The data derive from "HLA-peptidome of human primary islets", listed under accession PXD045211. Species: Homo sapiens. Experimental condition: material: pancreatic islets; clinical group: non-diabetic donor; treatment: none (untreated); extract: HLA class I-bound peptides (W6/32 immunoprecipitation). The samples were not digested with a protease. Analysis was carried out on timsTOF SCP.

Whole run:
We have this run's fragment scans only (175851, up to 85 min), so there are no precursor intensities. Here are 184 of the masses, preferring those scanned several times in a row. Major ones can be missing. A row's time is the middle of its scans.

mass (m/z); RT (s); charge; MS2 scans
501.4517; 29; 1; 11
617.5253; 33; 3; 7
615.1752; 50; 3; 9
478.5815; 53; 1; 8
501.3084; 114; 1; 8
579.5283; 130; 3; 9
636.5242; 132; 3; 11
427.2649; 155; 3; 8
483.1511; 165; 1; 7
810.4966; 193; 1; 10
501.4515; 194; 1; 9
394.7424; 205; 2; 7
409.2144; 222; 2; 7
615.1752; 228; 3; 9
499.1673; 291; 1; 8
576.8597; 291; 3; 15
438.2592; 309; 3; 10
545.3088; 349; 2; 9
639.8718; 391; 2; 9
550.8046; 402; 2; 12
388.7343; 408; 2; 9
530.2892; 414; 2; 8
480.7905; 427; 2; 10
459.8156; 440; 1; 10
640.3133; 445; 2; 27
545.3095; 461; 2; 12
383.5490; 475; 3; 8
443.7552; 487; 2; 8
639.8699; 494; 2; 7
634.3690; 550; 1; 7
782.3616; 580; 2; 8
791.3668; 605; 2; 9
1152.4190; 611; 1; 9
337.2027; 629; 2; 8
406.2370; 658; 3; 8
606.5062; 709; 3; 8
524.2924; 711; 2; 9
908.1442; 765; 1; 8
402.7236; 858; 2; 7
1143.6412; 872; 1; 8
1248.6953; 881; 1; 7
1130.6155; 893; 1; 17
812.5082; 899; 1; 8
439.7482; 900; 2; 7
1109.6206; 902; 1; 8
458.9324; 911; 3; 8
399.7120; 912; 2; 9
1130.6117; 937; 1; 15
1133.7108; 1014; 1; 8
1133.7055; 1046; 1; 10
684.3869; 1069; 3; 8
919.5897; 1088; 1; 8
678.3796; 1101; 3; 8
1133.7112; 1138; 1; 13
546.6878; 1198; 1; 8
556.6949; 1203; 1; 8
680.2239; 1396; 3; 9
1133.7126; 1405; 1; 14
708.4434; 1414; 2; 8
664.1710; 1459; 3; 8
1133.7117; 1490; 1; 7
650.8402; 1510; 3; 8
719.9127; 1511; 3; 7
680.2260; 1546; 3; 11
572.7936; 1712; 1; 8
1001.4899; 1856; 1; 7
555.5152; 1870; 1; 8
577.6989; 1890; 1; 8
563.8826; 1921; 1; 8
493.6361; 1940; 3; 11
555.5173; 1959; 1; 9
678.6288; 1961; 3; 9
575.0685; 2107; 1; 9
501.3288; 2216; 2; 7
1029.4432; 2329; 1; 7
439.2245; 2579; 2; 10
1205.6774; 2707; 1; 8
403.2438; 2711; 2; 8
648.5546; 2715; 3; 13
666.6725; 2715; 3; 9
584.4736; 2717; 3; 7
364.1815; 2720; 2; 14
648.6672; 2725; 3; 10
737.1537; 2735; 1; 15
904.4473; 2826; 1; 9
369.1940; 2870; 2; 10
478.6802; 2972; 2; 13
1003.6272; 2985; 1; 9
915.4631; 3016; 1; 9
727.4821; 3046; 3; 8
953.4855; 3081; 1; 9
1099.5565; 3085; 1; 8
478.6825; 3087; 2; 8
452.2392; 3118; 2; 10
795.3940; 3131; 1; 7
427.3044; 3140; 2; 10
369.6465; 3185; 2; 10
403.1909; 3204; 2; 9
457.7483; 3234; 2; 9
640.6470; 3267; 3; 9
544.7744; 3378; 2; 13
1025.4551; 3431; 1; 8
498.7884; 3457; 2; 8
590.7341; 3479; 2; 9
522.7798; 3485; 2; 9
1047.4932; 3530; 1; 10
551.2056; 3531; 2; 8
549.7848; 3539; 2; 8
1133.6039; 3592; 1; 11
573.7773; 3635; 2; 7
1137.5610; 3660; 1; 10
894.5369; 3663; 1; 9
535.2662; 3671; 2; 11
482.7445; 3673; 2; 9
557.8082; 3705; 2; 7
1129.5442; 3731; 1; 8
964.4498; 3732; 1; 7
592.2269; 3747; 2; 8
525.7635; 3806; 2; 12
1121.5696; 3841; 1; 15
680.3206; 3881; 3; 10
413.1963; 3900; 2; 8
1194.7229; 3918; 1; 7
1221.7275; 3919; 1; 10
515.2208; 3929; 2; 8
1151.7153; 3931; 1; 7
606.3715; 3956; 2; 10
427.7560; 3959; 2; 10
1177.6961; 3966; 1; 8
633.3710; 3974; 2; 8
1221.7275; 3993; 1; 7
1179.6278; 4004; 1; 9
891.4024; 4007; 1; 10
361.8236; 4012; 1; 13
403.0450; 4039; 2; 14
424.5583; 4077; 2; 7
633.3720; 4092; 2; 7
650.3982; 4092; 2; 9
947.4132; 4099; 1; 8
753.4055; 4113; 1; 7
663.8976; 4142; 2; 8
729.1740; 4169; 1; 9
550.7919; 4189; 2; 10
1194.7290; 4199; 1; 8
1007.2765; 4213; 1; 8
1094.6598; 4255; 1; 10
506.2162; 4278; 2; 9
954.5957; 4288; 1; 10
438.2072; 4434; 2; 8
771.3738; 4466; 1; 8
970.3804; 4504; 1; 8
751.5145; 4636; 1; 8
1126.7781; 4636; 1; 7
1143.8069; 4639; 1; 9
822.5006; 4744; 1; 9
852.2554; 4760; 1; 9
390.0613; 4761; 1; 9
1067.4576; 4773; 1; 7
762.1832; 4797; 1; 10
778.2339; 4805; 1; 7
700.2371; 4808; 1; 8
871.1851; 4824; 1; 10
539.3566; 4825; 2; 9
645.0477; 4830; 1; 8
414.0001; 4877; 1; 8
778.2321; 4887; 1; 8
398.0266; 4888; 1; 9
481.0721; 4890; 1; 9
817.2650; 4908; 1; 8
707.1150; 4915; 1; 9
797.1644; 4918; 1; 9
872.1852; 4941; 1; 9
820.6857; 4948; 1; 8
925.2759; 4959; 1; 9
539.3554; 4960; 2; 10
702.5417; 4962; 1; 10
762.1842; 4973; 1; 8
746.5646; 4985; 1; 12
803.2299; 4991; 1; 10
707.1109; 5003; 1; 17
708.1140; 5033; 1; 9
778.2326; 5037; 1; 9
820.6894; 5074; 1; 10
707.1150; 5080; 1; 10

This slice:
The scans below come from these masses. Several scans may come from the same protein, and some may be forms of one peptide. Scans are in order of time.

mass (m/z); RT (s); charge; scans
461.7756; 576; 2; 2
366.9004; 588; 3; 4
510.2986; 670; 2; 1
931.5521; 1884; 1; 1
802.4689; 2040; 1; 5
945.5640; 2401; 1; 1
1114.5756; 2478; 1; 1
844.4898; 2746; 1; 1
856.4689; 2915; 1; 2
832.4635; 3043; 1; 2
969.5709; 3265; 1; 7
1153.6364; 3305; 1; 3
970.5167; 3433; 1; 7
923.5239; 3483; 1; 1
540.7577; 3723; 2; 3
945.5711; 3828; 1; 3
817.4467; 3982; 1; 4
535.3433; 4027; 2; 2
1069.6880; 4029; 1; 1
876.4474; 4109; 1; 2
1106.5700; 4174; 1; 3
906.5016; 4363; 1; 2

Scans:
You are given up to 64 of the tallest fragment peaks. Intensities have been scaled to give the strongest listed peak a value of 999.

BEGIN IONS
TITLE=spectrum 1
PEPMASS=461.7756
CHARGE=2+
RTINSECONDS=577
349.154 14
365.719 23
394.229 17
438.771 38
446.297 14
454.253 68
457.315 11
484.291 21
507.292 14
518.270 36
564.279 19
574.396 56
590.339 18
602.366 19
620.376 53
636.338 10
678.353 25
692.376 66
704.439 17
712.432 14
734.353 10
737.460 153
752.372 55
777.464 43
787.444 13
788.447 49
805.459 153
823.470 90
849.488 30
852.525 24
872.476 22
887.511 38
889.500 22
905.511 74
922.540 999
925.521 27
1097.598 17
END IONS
Matched peaks: y4 (446.297) | y5 +K (574.396) | y6 +Y (737.460) | b3 +GQY (349.154) | b5 +KS (564.279) | b6 +K (692.376) | b7 +L (805.459) | b7-H2O (787.444) | b7-H2O^2 (394.229) | a7 (777.464) | precursor (922.540) | internal KSKL (457.315) | internal YKSK (507.292)
Candidates:
1. GQYKSKLV	near certain

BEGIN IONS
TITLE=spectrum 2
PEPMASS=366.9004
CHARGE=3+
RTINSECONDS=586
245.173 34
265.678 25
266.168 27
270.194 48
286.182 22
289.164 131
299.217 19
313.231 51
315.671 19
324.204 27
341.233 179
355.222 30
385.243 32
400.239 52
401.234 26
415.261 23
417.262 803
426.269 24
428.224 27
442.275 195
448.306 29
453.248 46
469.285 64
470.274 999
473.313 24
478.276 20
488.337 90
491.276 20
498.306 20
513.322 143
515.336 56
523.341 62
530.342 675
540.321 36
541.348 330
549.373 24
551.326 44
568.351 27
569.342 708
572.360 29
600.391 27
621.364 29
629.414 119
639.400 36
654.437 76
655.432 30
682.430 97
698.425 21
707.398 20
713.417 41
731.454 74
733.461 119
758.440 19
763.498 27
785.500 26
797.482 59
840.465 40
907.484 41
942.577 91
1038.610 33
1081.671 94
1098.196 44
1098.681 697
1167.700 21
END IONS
Matched peaks: y2 +NR (289.164) | y3 +K (417.262) | y4 +I (530.342) | y4^2 (265.678) | y5 +V (629.414) | y7^2 +AE (415.261) | y8 +L (942.577) | b2 +RL (270.194) | b3 +A (341.233) | b4 +E (470.274) | b5 +V (569.342) | b6 +I (682.430) | y3-NH3 (400.239) | y4-NH3 (513.322) | b3-NH3 (324.204) | b4-NH3 (453.248) | b5-H2O (551.326) | a3 (313.231) | a4 (442.275) | a5 (541.348) | a6 (654.437) | precursor (1098.681) | a6 M+1 (655.432)
Candidates:
1. RLAEVIKNR	near certain

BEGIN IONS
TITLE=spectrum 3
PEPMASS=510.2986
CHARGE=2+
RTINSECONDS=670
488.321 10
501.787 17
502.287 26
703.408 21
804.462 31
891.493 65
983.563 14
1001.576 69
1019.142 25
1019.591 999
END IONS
Matched peaks: y4 (488.321) | y6 +SQ (703.408) | y7 +T (804.462) | y8 +S (891.493) | precursor-NH3^2 (501.787) | precursor (1019.591)
Candidates:
1. KSTSQLLSR	very likely

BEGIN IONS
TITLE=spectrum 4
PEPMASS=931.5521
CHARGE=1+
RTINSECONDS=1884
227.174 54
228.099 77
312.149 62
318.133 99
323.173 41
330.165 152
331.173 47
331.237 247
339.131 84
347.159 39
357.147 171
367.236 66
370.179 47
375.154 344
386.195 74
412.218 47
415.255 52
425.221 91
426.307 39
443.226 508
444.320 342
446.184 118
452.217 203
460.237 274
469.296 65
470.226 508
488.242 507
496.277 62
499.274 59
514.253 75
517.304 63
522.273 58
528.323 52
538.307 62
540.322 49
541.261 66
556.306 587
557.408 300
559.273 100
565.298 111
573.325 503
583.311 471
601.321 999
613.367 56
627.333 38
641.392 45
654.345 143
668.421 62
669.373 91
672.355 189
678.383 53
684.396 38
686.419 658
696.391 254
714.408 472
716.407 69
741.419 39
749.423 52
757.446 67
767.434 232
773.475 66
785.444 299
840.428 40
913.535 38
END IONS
Matched peaks: y3 +LAK (331.237) | y4 +L (444.320) | y5 +L (557.408) | y7 +SE (773.475) | b4 (375.154) | b5 +L (488.242) | b6 +L (601.321) | b7 +L (714.408) | b8 +A (785.444) | y4-H2O (426.307) | b4-H2O (357.147) | b5-H2O (470.226) | b6-H2O (583.311) | b7-H2O (696.391) | b8-H2O (767.434) | a4 (347.159) | a5 (460.237) | a6 (573.325) | a7 (686.419) | a8 (757.446) | precursor-H2O (913.535) | internal LL (227.174) | internal TSE (318.133) | internal SEL (330.165) | internal SEL M+1 (331.173)
Candidates:
1. GTSELLLAK	near certain

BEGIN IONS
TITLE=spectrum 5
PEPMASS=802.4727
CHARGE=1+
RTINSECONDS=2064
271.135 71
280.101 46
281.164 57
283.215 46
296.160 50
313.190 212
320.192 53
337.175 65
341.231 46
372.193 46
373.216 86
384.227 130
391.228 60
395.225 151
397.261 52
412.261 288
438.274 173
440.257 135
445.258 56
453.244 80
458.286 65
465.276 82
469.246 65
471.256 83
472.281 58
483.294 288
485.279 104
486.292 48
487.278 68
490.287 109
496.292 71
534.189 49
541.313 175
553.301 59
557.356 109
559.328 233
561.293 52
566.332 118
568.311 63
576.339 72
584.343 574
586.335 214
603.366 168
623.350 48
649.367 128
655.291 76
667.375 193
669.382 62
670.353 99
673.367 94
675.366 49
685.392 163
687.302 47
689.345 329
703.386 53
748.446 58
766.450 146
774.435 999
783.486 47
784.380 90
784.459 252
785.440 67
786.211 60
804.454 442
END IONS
Matched peaks: y3 +TTV (320.192) | y4 +A (391.228) | y5 +V (490.287) | y6 +I (603.366) | b3 +AQI (313.190) | b4 +V (412.261) | b5 +A (483.294) | b6 +T (584.343) | b7 +T (685.392) | y4-H2O (373.216) | y5-H2O (472.281) | b4-NH3 (395.225) | b5-H2O (465.276) | b6-H2O (566.332) | b7-H2O (667.375) | precursor-H2O (784.459) | precursor-NH3 (785.440)
Candidates:
1. AQIVATTV	very likely
2. IAQVATIS	long shot
The evidence is split between these peptides.

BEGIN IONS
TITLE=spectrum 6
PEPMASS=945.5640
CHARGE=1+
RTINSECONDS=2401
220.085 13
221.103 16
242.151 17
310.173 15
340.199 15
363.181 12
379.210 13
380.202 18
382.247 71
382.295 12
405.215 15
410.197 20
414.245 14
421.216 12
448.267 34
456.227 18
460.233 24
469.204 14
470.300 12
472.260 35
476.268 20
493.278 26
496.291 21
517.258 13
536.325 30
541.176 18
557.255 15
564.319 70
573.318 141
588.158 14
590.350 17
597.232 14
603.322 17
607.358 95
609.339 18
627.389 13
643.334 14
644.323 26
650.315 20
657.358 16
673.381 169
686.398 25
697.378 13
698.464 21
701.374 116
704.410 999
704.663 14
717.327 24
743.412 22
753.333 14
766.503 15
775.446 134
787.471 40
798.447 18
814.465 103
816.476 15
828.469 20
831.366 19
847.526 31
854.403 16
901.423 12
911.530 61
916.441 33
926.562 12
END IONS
Matched peaks: y3 +HLI (382.247) | y5 +PQ (607.358) | y6 +P (704.410) | y7 +A (775.446) | b3 +GLA (242.151) | b6 +PPQ (564.319) | b7 +H (701.374) | b8 +L (814.465) | y4-NH3 (493.278) | a6 (536.325) | a7 (673.381) | internal PQH (363.181) | internal QHL (379.210) | internal PPQH (460.233) | internal PQHL (476.268) | internal PPQHL (573.318)
Candidates:
1. GLAPPQHLI	near certain

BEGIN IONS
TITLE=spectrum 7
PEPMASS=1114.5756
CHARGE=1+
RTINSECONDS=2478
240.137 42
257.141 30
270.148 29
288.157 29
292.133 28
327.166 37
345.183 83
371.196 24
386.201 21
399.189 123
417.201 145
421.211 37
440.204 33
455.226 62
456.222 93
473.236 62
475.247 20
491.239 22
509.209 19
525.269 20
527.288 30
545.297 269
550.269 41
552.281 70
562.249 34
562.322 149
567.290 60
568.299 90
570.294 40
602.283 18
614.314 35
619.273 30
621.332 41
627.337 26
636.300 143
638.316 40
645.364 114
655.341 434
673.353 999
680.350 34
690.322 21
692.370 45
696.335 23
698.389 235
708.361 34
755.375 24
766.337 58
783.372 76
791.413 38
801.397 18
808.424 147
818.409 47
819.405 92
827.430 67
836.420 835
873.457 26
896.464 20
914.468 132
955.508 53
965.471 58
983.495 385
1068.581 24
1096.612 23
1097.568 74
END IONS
Matched peaks: y4 (570.294) | y5 +K (698.389) | y6 +E (827.430) | y7 +S (914.468) | b3 +SLS (288.157) | b4 +E (417.201) | b5 +K (545.297) | b6 +Q (673.353) | b7 +Y (836.420) | b8 +F (983.495) | y4-H2O (552.281) | y7-H2O (896.464) | b4-H2O (399.189) | b5-H2O (527.288) | b6-H2O (655.341) | b7-H2O (818.409) | b7-NH3 (819.405) | b8-H2O (965.471) | a6 (645.364) | a7 (808.424) | precursor-NH3 (1097.568) | internal QY (292.133) | internal SEK-H2O (327.166) | internal SEK (345.183) | internal EKQ (386.201) | internal SEKQ (473.236) | internal KQYF (567.290)
Candidates:
1. SLSEKQYFL	near certain

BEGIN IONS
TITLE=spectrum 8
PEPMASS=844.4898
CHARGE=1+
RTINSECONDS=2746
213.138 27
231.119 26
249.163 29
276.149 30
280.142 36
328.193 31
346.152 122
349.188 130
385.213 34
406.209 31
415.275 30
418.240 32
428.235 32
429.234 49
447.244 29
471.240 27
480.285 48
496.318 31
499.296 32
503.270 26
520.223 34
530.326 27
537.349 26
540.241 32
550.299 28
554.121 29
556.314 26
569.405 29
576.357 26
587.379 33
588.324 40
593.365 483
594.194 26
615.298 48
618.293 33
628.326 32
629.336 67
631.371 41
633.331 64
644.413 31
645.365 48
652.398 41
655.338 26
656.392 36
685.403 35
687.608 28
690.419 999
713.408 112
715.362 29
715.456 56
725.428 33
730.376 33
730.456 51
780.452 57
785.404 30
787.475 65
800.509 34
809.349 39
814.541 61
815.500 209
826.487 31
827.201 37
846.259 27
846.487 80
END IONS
Matched peaks: y5 (496.318) | y6 +P (593.365) | y7 +P (690.419) | y8 +P (787.475) | b4 (349.188) | b6 +PG (503.270) | b8 +PI (713.408) | b5-H2O (428.235) | a8 (685.403) | precursor-H2O (826.487)
Candidates:
1. GPPPPGPIL	near certain

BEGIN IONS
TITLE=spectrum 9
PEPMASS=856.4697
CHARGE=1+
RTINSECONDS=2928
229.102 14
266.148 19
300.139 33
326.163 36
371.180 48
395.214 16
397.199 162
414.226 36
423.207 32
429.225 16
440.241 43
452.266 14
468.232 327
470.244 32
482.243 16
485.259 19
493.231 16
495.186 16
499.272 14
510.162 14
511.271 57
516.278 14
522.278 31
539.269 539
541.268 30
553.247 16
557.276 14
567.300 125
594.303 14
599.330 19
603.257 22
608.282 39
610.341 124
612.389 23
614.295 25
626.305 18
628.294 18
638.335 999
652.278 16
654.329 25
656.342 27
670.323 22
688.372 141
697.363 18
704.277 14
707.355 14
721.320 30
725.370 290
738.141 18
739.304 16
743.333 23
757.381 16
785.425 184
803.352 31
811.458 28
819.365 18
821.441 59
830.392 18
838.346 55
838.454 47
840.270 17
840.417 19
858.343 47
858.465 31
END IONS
Matched peaks: y7 (688.372) | y8 +P (785.425) | b3 +APP (266.148) | b4 +M (397.199) | b5 +A (468.232) | b6 +A (539.269) | b7 +V (638.335) | b8 +S (725.370) | b8-H2O (707.355) | a5 (440.241) | a6 (511.271) | a7 (610.341) | precursor-H2O (838.454) | internal PM (229.102) | internal PMA (300.139) | internal PMAA (371.180) | internal PMAAV (470.244) | internal PMAAVS (557.276) | internal PPMAAV (567.300)
Candidates:
1. APPMAAVSL	near certain

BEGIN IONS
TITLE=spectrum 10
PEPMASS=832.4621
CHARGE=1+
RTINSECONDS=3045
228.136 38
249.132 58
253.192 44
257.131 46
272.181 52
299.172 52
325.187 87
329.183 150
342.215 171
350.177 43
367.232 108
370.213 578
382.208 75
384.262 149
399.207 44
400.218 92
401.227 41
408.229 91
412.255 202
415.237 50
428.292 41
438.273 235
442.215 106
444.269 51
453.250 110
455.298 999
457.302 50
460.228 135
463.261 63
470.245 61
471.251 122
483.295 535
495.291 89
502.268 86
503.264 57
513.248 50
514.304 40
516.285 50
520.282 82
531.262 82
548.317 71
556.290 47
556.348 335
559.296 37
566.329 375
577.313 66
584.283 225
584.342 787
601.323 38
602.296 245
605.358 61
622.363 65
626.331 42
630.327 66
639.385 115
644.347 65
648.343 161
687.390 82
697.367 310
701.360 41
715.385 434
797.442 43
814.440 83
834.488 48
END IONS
Matched peaks: y2 +MV (249.132) | y3 +T (350.177) | y4 +I (463.261) | y5 +G (520.282) | y6 +G (577.313) | y7 +A (648.343) | b5 (370.213) | b6 +I (483.295) | b7 +T (584.342) | b8 +M (715.385) | y5-H2O (502.268) | y6-H2O (559.296) | y7-H2O (630.327) | b7-H2O (566.329) | b8-H2O (697.367) | a5 (342.215) | a6 (455.298) | a7 (556.348) | a8 (687.390) | internal GGI (228.136) | internal LAGG (299.172) | internal GGIT (329.183) | y5-H2O M+1 (503.264)
Candidates:
1. ALAGGITMV	near certain

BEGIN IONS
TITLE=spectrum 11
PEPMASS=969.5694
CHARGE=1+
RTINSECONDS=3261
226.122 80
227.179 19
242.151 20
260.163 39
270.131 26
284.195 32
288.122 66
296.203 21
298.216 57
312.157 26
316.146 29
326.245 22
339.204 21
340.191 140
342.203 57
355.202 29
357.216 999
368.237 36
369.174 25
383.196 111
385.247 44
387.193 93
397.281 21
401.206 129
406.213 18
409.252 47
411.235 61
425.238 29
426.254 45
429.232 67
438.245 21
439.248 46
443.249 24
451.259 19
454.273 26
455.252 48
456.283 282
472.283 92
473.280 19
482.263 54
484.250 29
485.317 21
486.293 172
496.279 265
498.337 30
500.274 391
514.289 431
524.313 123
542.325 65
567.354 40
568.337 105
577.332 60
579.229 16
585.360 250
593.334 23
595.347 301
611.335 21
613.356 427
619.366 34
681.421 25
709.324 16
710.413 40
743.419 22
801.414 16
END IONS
Matched peaks: y2 +QL (260.163) | y3 +P (357.216) | y4 +V (456.283) | b2 +LL (227.179) | b3 +A (298.216) | b4 +S (385.247) | b5 +E (514.289) | b6 +V (613.356) | b7 +P (710.413) | y2-H2O (242.151) | y3-H2O (339.204) | y4-NH3 (439.248) | b5-H2O (496.279) | b6-H2O (595.347) | a5 (486.293) | a6 (585.360) | internal PQ (226.122) | internal ASE (288.122) | internal ASEV (387.193) | internal LASE (401.206)
Candidates:
1. LLASEVPQL	near certain

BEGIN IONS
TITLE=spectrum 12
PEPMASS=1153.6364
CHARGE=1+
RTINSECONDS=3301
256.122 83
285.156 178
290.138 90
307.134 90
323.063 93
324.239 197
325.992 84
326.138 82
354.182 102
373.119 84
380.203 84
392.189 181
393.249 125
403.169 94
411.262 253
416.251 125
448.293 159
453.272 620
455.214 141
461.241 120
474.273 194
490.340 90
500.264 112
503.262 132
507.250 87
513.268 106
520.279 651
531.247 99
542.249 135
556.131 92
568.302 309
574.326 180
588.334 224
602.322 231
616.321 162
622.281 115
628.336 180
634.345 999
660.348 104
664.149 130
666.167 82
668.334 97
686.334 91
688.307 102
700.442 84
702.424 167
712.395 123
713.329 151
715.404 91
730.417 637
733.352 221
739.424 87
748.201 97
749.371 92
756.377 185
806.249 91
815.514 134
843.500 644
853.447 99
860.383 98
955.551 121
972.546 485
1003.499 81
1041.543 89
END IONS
Matched peaks: y5 (634.345) | y6 +D (749.371) | b4 (520.279) | b6 +PL (730.417) | b7 +L (843.500) | b8 +E (972.546) | a6 (702.424) | a7 (815.514) | internal LYD (392.189) | internal PLLE (453.272)
Candidates:
1. KLYDPLLEY	near certain

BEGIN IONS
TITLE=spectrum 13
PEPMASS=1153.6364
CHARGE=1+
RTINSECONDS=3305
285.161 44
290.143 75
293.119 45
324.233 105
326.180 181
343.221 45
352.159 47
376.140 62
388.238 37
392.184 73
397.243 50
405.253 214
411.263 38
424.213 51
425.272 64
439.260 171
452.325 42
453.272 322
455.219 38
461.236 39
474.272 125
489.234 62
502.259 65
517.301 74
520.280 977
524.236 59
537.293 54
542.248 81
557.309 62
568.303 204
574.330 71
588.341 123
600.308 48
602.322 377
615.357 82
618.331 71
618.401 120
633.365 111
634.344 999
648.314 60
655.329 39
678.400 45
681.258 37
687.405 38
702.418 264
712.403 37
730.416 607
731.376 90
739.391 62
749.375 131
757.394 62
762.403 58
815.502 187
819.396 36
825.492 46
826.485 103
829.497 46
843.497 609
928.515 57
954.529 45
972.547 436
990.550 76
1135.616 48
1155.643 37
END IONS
Same precursor as scan 12 and at about the same time. Recurring here: scan 12's b4, b6, b7, b8, y5 and y6.
Matched peaks: y3 +LEY (424.213) | y4 +L (537.293) | y5 +P (634.344) | y6 +D (749.375) | b3 +KLY (405.253) | b4 +D (520.280) | b6 +PL (730.416) | b7 +L (843.497) | b8 +E (972.547) | y2-H2O (293.119) | y6-H2O (731.376) | b4-H2O (502.259) | b5-NH3 (600.308) | b6-H2O (712.403) | b7-H2O (825.492) | b7-NH3 (826.485) | b8-H2O (954.529) | a6 (702.418) | a7 (815.502) | precursor-H2O (1135.616) | internal PLL (324.233) | internal LYD (392.184) | internal DPLL (439.260) | internal PLLE (453.272) | internal LYDP (489.234)
Candidates:
1. KLYDPLLEY	near certain

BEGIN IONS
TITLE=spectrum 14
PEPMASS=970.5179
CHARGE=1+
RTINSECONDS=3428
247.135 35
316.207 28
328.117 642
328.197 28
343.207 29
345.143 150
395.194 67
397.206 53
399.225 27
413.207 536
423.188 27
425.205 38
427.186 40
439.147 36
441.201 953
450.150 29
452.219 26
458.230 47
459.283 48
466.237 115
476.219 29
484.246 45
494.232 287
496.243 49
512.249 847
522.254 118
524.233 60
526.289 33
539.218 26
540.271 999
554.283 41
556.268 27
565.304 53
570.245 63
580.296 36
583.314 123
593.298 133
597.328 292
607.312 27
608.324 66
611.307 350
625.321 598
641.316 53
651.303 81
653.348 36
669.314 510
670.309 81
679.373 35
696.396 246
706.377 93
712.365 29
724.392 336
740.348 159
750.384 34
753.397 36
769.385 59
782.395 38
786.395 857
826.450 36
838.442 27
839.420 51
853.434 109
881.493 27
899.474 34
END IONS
Matched peaks: y4 (459.283) | y7 +PDD (786.395) | y8 +L (899.474) | b4 (397.206) | b6 +DL (625.321) | b7 +V (724.392) | b8 +E (853.434) | b5-H2O (494.232) | b6-H2O (607.312) | b7-H2O (706.377) | a6 (597.328) | a7 (696.396) | internal PDD (328.117) | internal LPDD (441.201) | internal PDDLV (540.271) | internal PDDLVE (669.314) | internal PDDLVE M+1 (670.309)
Candidates:
1. ALPDDLVEV	near certain

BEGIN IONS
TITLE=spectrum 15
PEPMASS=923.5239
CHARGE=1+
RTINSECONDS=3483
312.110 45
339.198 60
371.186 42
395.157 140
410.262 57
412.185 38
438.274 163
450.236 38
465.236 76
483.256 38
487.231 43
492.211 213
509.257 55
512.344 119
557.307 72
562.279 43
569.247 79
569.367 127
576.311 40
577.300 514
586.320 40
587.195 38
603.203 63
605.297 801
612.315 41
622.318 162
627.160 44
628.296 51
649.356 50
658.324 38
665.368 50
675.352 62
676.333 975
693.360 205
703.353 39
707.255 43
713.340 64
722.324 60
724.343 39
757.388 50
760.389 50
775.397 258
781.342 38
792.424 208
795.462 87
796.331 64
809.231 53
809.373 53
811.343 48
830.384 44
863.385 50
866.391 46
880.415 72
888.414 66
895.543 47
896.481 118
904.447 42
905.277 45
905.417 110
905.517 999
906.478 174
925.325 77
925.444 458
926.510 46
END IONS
Matched peaks: y5 (512.344) | y6 +G (569.367) | y8 +PE (795.462) | b4 (412.185) | b6 +PL (622.318) | b7 +A (693.360) | b8 +V (792.424) | b4-NH3 (395.157) | b5-NH3 (492.211) | b6-NH3 (605.297) | b7-H2O (675.352) | b7-NH3 (676.333) | b8-NH3 (775.397) | a7 (665.368) | precursor-H2O (905.517) | internal GPLA (339.198)
Candidates:
1. QPEGPLAVL	near certain

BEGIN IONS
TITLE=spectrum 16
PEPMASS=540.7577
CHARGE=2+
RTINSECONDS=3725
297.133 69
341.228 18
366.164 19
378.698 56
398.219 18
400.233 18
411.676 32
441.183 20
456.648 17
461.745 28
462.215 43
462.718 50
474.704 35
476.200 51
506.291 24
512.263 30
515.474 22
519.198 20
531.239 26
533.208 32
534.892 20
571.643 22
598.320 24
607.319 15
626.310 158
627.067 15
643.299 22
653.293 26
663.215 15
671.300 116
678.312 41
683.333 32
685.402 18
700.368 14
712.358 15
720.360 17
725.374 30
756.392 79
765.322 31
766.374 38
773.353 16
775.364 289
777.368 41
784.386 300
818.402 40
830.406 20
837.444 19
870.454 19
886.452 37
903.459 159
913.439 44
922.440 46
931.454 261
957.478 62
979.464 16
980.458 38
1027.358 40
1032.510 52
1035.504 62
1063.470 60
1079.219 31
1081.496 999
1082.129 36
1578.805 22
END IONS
Matched peaks: y2 +FM (297.133) | y5 +HML (678.312) | y6 +P (775.364) | y7 +F (922.440) | y8 +G (979.464) | b6 (671.300) | b7 +L (784.386) | b8 +F (931.454) | b6-H2O (653.293) | b7-H2O (766.374) | b8-H2O (913.439) | a6 (643.299) | a7 (756.392) | a8 (903.459) | internal PHM (366.164) | internal PHMLF (626.310)
Candidates:
1. TGFPHMLFM	near certain

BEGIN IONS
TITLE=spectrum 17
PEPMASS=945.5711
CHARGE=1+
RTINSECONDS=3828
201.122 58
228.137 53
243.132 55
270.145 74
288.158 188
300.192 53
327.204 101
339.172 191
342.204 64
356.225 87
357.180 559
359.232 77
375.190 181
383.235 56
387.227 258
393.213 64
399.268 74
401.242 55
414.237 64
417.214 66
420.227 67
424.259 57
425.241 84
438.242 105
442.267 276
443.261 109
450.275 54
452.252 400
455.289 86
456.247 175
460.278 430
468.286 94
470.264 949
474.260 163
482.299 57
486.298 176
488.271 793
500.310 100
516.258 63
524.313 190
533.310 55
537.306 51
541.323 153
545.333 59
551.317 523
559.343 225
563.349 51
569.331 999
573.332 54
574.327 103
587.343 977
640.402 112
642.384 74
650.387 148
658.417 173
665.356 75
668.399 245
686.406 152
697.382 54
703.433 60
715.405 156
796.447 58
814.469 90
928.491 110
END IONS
Matched peaks: y3 +VQL (359.232) | y6 +SLV (658.417) | b2 +SL (201.122) | b3 +S (288.158) | b4 +S (375.190) | b5 +L (488.271) | b6 +V (587.343) | b7 +V (686.406) | b8 +Q (814.469) | y6-H2O (640.402) | b4-H2O (357.180) | b5-H2O (470.264) | b6-H2O (569.331) | b7-H2O (668.399) | b8-H2O (796.447) | a5 (460.278) | a6 (559.343) | internal VQ (228.137) | internal SLV (300.192) | internal VVQ (327.204) | internal SSLV (387.227) | internal SLVV (399.268) | internal LSSL (401.242)
Candidates:
1. SLSSLVVQL	very likely

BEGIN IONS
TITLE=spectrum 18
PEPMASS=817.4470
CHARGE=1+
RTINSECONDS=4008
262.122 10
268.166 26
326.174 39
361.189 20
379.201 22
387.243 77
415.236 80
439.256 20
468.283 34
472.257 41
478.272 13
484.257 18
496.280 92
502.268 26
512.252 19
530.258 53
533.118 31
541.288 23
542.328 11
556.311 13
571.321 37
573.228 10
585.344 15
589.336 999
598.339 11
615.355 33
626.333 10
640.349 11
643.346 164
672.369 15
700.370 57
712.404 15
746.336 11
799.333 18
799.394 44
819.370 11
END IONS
Matched peaks: y4 (379.201) | y6 +PL (589.336) | b3 +DIP (326.174) | b4 +L (439.256) | b5 +G (496.280) | b6 +F (643.346) | b7 +G (700.370) | y4-H2O (361.189) | b5-H2O (478.272) | a5 (468.283) | a6 (615.355) | a7 (672.369) | internal GFG (262.122) | internal PLG (268.166) | internal PLGF (415.236) | internal PLGFG (472.257)
Candidates:
1. DIPLGFGV	near certain

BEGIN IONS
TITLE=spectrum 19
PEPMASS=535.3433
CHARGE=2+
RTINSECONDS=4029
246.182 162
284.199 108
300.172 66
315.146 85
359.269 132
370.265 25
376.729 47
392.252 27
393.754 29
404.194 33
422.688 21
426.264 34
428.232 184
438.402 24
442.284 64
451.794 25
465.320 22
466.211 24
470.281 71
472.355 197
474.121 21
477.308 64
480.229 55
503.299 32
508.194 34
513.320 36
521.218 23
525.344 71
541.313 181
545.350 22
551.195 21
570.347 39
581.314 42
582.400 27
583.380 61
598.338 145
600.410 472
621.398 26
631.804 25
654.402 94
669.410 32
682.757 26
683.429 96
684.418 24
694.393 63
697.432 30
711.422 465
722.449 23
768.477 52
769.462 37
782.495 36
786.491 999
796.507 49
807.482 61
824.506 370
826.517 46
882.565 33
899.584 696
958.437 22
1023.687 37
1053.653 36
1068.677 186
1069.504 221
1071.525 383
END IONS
Matched peaks: y2 +KV (246.182) | y3 +I (359.269) | y4 +I (472.355) | y5 +Q (600.410) | y6 +W (786.491) | y6^2 (393.754) | y7 +L (899.584) | b3 +GLL (284.199) | b4 +W (470.281) | b5 +Q (598.338) | b6 +I (711.422) | b7 +I (824.506) | y5-NH3 (583.380) | y6-NH3 (769.462) | y7-NH3 (882.565) | b5-NH3 (581.314) | b6-NH3 (694.393) | b7-NH3 (807.482) | a4 (442.284) | a5 (570.347) | a6 (683.429) | a7 (796.507) | internal LW (300.172) | internal WQ (315.146) | internal LWQ (428.232) | internal LLWQ (541.313)
Candidates:
1. GLLWQIIKV	near certain

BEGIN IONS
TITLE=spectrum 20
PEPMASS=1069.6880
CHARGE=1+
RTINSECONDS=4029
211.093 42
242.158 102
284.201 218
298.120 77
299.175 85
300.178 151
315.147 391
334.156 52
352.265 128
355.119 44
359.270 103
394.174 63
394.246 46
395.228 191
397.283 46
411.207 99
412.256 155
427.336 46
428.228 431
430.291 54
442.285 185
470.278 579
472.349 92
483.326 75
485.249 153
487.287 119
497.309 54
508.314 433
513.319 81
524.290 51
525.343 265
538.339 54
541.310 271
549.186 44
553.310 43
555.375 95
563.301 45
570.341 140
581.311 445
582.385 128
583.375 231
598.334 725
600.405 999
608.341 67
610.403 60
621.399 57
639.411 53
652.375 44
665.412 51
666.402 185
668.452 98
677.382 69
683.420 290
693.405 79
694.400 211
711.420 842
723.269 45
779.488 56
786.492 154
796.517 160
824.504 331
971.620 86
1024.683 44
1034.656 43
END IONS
Same neutral mass as scan 19, at another charge and at about the same time. The peaks in common include scan 19's b4, b5, b6, b7, y3, y4, y5 and y6.
Matched peaks: y3 +IKV (359.270) | y4 +I (472.349) | y5 +Q (600.405) | y6 +W (786.492) | b3 +GLL (284.201) | b4 +W (470.278) | b5 +Q (598.334) | b6 +I (711.420) | b7 +I (824.504) | y5-NH3 (583.375) | b5-NH3 (581.311) | b6-H2O (693.405) | b6-NH3 (694.400) | a4 (442.285) | a5 (570.341) | a6 (683.420) | a7 (796.517) | internal WQ (315.147) | internal LWQ (428.228) | internal QIIK (483.326) | internal LLWQ (541.310)
Candidates:
1. GLLWQIIKV	near certain

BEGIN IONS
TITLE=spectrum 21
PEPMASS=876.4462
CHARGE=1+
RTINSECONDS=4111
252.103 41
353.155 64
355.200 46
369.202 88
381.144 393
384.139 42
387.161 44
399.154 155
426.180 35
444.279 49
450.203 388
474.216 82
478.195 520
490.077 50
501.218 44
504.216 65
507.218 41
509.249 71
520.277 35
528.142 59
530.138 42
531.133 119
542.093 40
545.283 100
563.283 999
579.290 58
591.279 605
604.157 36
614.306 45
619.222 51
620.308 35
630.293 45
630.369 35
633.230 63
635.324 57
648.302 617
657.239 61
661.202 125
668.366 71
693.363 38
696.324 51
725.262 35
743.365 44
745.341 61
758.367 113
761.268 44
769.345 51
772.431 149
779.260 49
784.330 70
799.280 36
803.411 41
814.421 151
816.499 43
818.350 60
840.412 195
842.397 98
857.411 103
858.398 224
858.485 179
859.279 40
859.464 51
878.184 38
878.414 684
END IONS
Matched peaks: y7 (668.366) | b4 (381.144) | b5 +P (478.195) | b6 +L (591.279) | b7 +G (648.302) | b7-H2O (630.293) | a5 (450.203) | a6 (563.283) | a7 (620.308)
Candidates:
1. (-17.03)-QPDGPLGPL	very likely

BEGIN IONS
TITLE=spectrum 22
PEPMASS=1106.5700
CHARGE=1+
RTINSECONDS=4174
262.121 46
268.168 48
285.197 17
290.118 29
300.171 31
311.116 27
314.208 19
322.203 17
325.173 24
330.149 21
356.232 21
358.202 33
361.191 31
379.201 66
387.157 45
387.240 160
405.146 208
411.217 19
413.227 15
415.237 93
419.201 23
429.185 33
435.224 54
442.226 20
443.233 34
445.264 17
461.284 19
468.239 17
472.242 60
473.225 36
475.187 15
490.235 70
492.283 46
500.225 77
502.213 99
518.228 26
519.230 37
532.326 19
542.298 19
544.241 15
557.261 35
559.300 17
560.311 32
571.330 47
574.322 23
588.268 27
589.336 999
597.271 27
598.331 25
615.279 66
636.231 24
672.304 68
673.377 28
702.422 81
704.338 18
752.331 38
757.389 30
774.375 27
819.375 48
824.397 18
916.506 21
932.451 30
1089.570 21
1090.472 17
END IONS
Against scan 18, the neutral mass is about 289.12 Da heavier. The peaks in common include scan 18's y4 and y6. Shifted by that mass: scan 18's b6 to 932.451 (b9 here).
Matched peaks: y4 (379.201) | y5 +L (492.283) | y6 +P (589.336) | y7 +I (702.422) | b3 +SMA (290.118) | b4 +D (405.146) | b5 +I (518.228) | b6 +P (615.279) | b9 +LGF (932.451) | y4-H2O (361.191) | b5-H2O (500.225) | b6-H2O (597.271) | a3 (262.121) | a5 (490.235) | internal PLG (268.168) | internal PLGF (415.237)
Candidates:
1. SMADIPLGFGV	near certain

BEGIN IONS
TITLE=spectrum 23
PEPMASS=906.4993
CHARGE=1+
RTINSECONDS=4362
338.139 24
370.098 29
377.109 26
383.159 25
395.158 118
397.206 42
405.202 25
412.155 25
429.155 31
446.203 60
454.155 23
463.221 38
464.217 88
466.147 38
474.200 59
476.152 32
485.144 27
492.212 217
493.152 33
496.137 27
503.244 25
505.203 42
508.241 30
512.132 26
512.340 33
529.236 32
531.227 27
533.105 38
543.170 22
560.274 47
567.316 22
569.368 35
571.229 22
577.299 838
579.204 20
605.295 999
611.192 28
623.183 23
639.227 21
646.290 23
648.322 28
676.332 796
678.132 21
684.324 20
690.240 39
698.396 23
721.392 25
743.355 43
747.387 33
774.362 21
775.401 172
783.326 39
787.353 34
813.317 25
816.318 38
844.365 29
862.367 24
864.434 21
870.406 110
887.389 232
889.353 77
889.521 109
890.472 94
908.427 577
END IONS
Compared with scan 15, the neutral mass is about 17.02 Da lighter. The peaks in common include scan 15's y6. Moved by the same mass: that scan's b4 to 395.158, b6 to 605.295, b7 to 676.332, b8 to 775.401.
Matched peaks: y6 (569.368) | b3 +(-17.03)-QPE (338.139) | b4 +G (395.158) | b5 +P (492.212) | b6 +L (605.295) | b7 +A (676.332) | b8 +V (775.401) | b5-H2O (474.200) | a5 (464.217) | a6 (577.299) | internal EGPL (397.206)
Candidates:
1. (-17.03)-QPEGPLAVL	near certain

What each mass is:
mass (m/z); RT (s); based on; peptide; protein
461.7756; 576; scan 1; GQYKSKLV; USP19
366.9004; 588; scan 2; RLAEVIKNR; USP19
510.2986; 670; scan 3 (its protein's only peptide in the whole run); KSTSQLLSR; ATP5MC2 (rests on one peptide)
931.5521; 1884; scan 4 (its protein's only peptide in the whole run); GTSELLLAK; ASAP1 (or a close relative) (rests on one peptide)
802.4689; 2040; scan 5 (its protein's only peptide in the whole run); AQIVATTV; TRPV6 (rests on one peptide)
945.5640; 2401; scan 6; GLAPPQHLI; TP53
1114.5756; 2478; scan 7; SLSEKQYFL; URGCP
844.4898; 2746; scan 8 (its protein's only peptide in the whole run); GPPPPGPIL; MED25 (rests on one peptide)
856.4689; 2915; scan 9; APPMAAVSL; URGCP
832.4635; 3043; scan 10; ALAGGITMV; CAD
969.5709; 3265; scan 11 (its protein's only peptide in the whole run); LLASEVPQL; BRAT1 (rests on one peptide)
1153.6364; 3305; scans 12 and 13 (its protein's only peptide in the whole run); KLYDPLLEY; MTMR2 (rests on one peptide)
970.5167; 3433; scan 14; ALPDDLVEV; PLS1
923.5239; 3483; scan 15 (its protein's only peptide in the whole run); QPEGPLAVL; FPGS (rests on one peptide)
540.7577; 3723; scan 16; TGFPHMLFM; CSNK2B
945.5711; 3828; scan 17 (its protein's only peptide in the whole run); SLSSLVVQL; SMARCC2 (rests on one peptide)
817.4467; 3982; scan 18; DIPLGFGV; NIP7
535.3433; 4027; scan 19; GLLWQIIKV; PLS1
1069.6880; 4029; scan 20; GLLWQIIKV; PLS1
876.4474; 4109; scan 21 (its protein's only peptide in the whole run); (-17.03)-QPDGPLGPL; INSR (rests on one peptide)
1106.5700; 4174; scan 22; SMADIPLGFGV; NIP7
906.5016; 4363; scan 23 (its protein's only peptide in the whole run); (-17.03)-QPEGPLAVL; FPGS (rests on one peptide)

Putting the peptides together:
- Scans 1 and 2: 2 peptides of Ubiquitin carboxyl-terminal hydrolase 19 (USP19, O94966). These scans cover residues 648-655 and 729-737 of its 1318 residues.
- Scans 7 and 9: 2 peptides of Up-regulator of cell proliferation (URGCP, Q8TCY9). These scans cover residues 559-567 and 885-893 of its 931 residues.
- Scans 14, 19 and 20: 2 peptides of Plastin-1 (PLS1, Q14651). These scans cover residues 228-236 and 600-608 of its 629 residues.
- Scans 18 and 22: 2 peptides of 60S ribosome subunit biogenesis protein NIP7 homolog (NIP7, Q9Y221). These scans cover residues 135-145 of its 180 residues.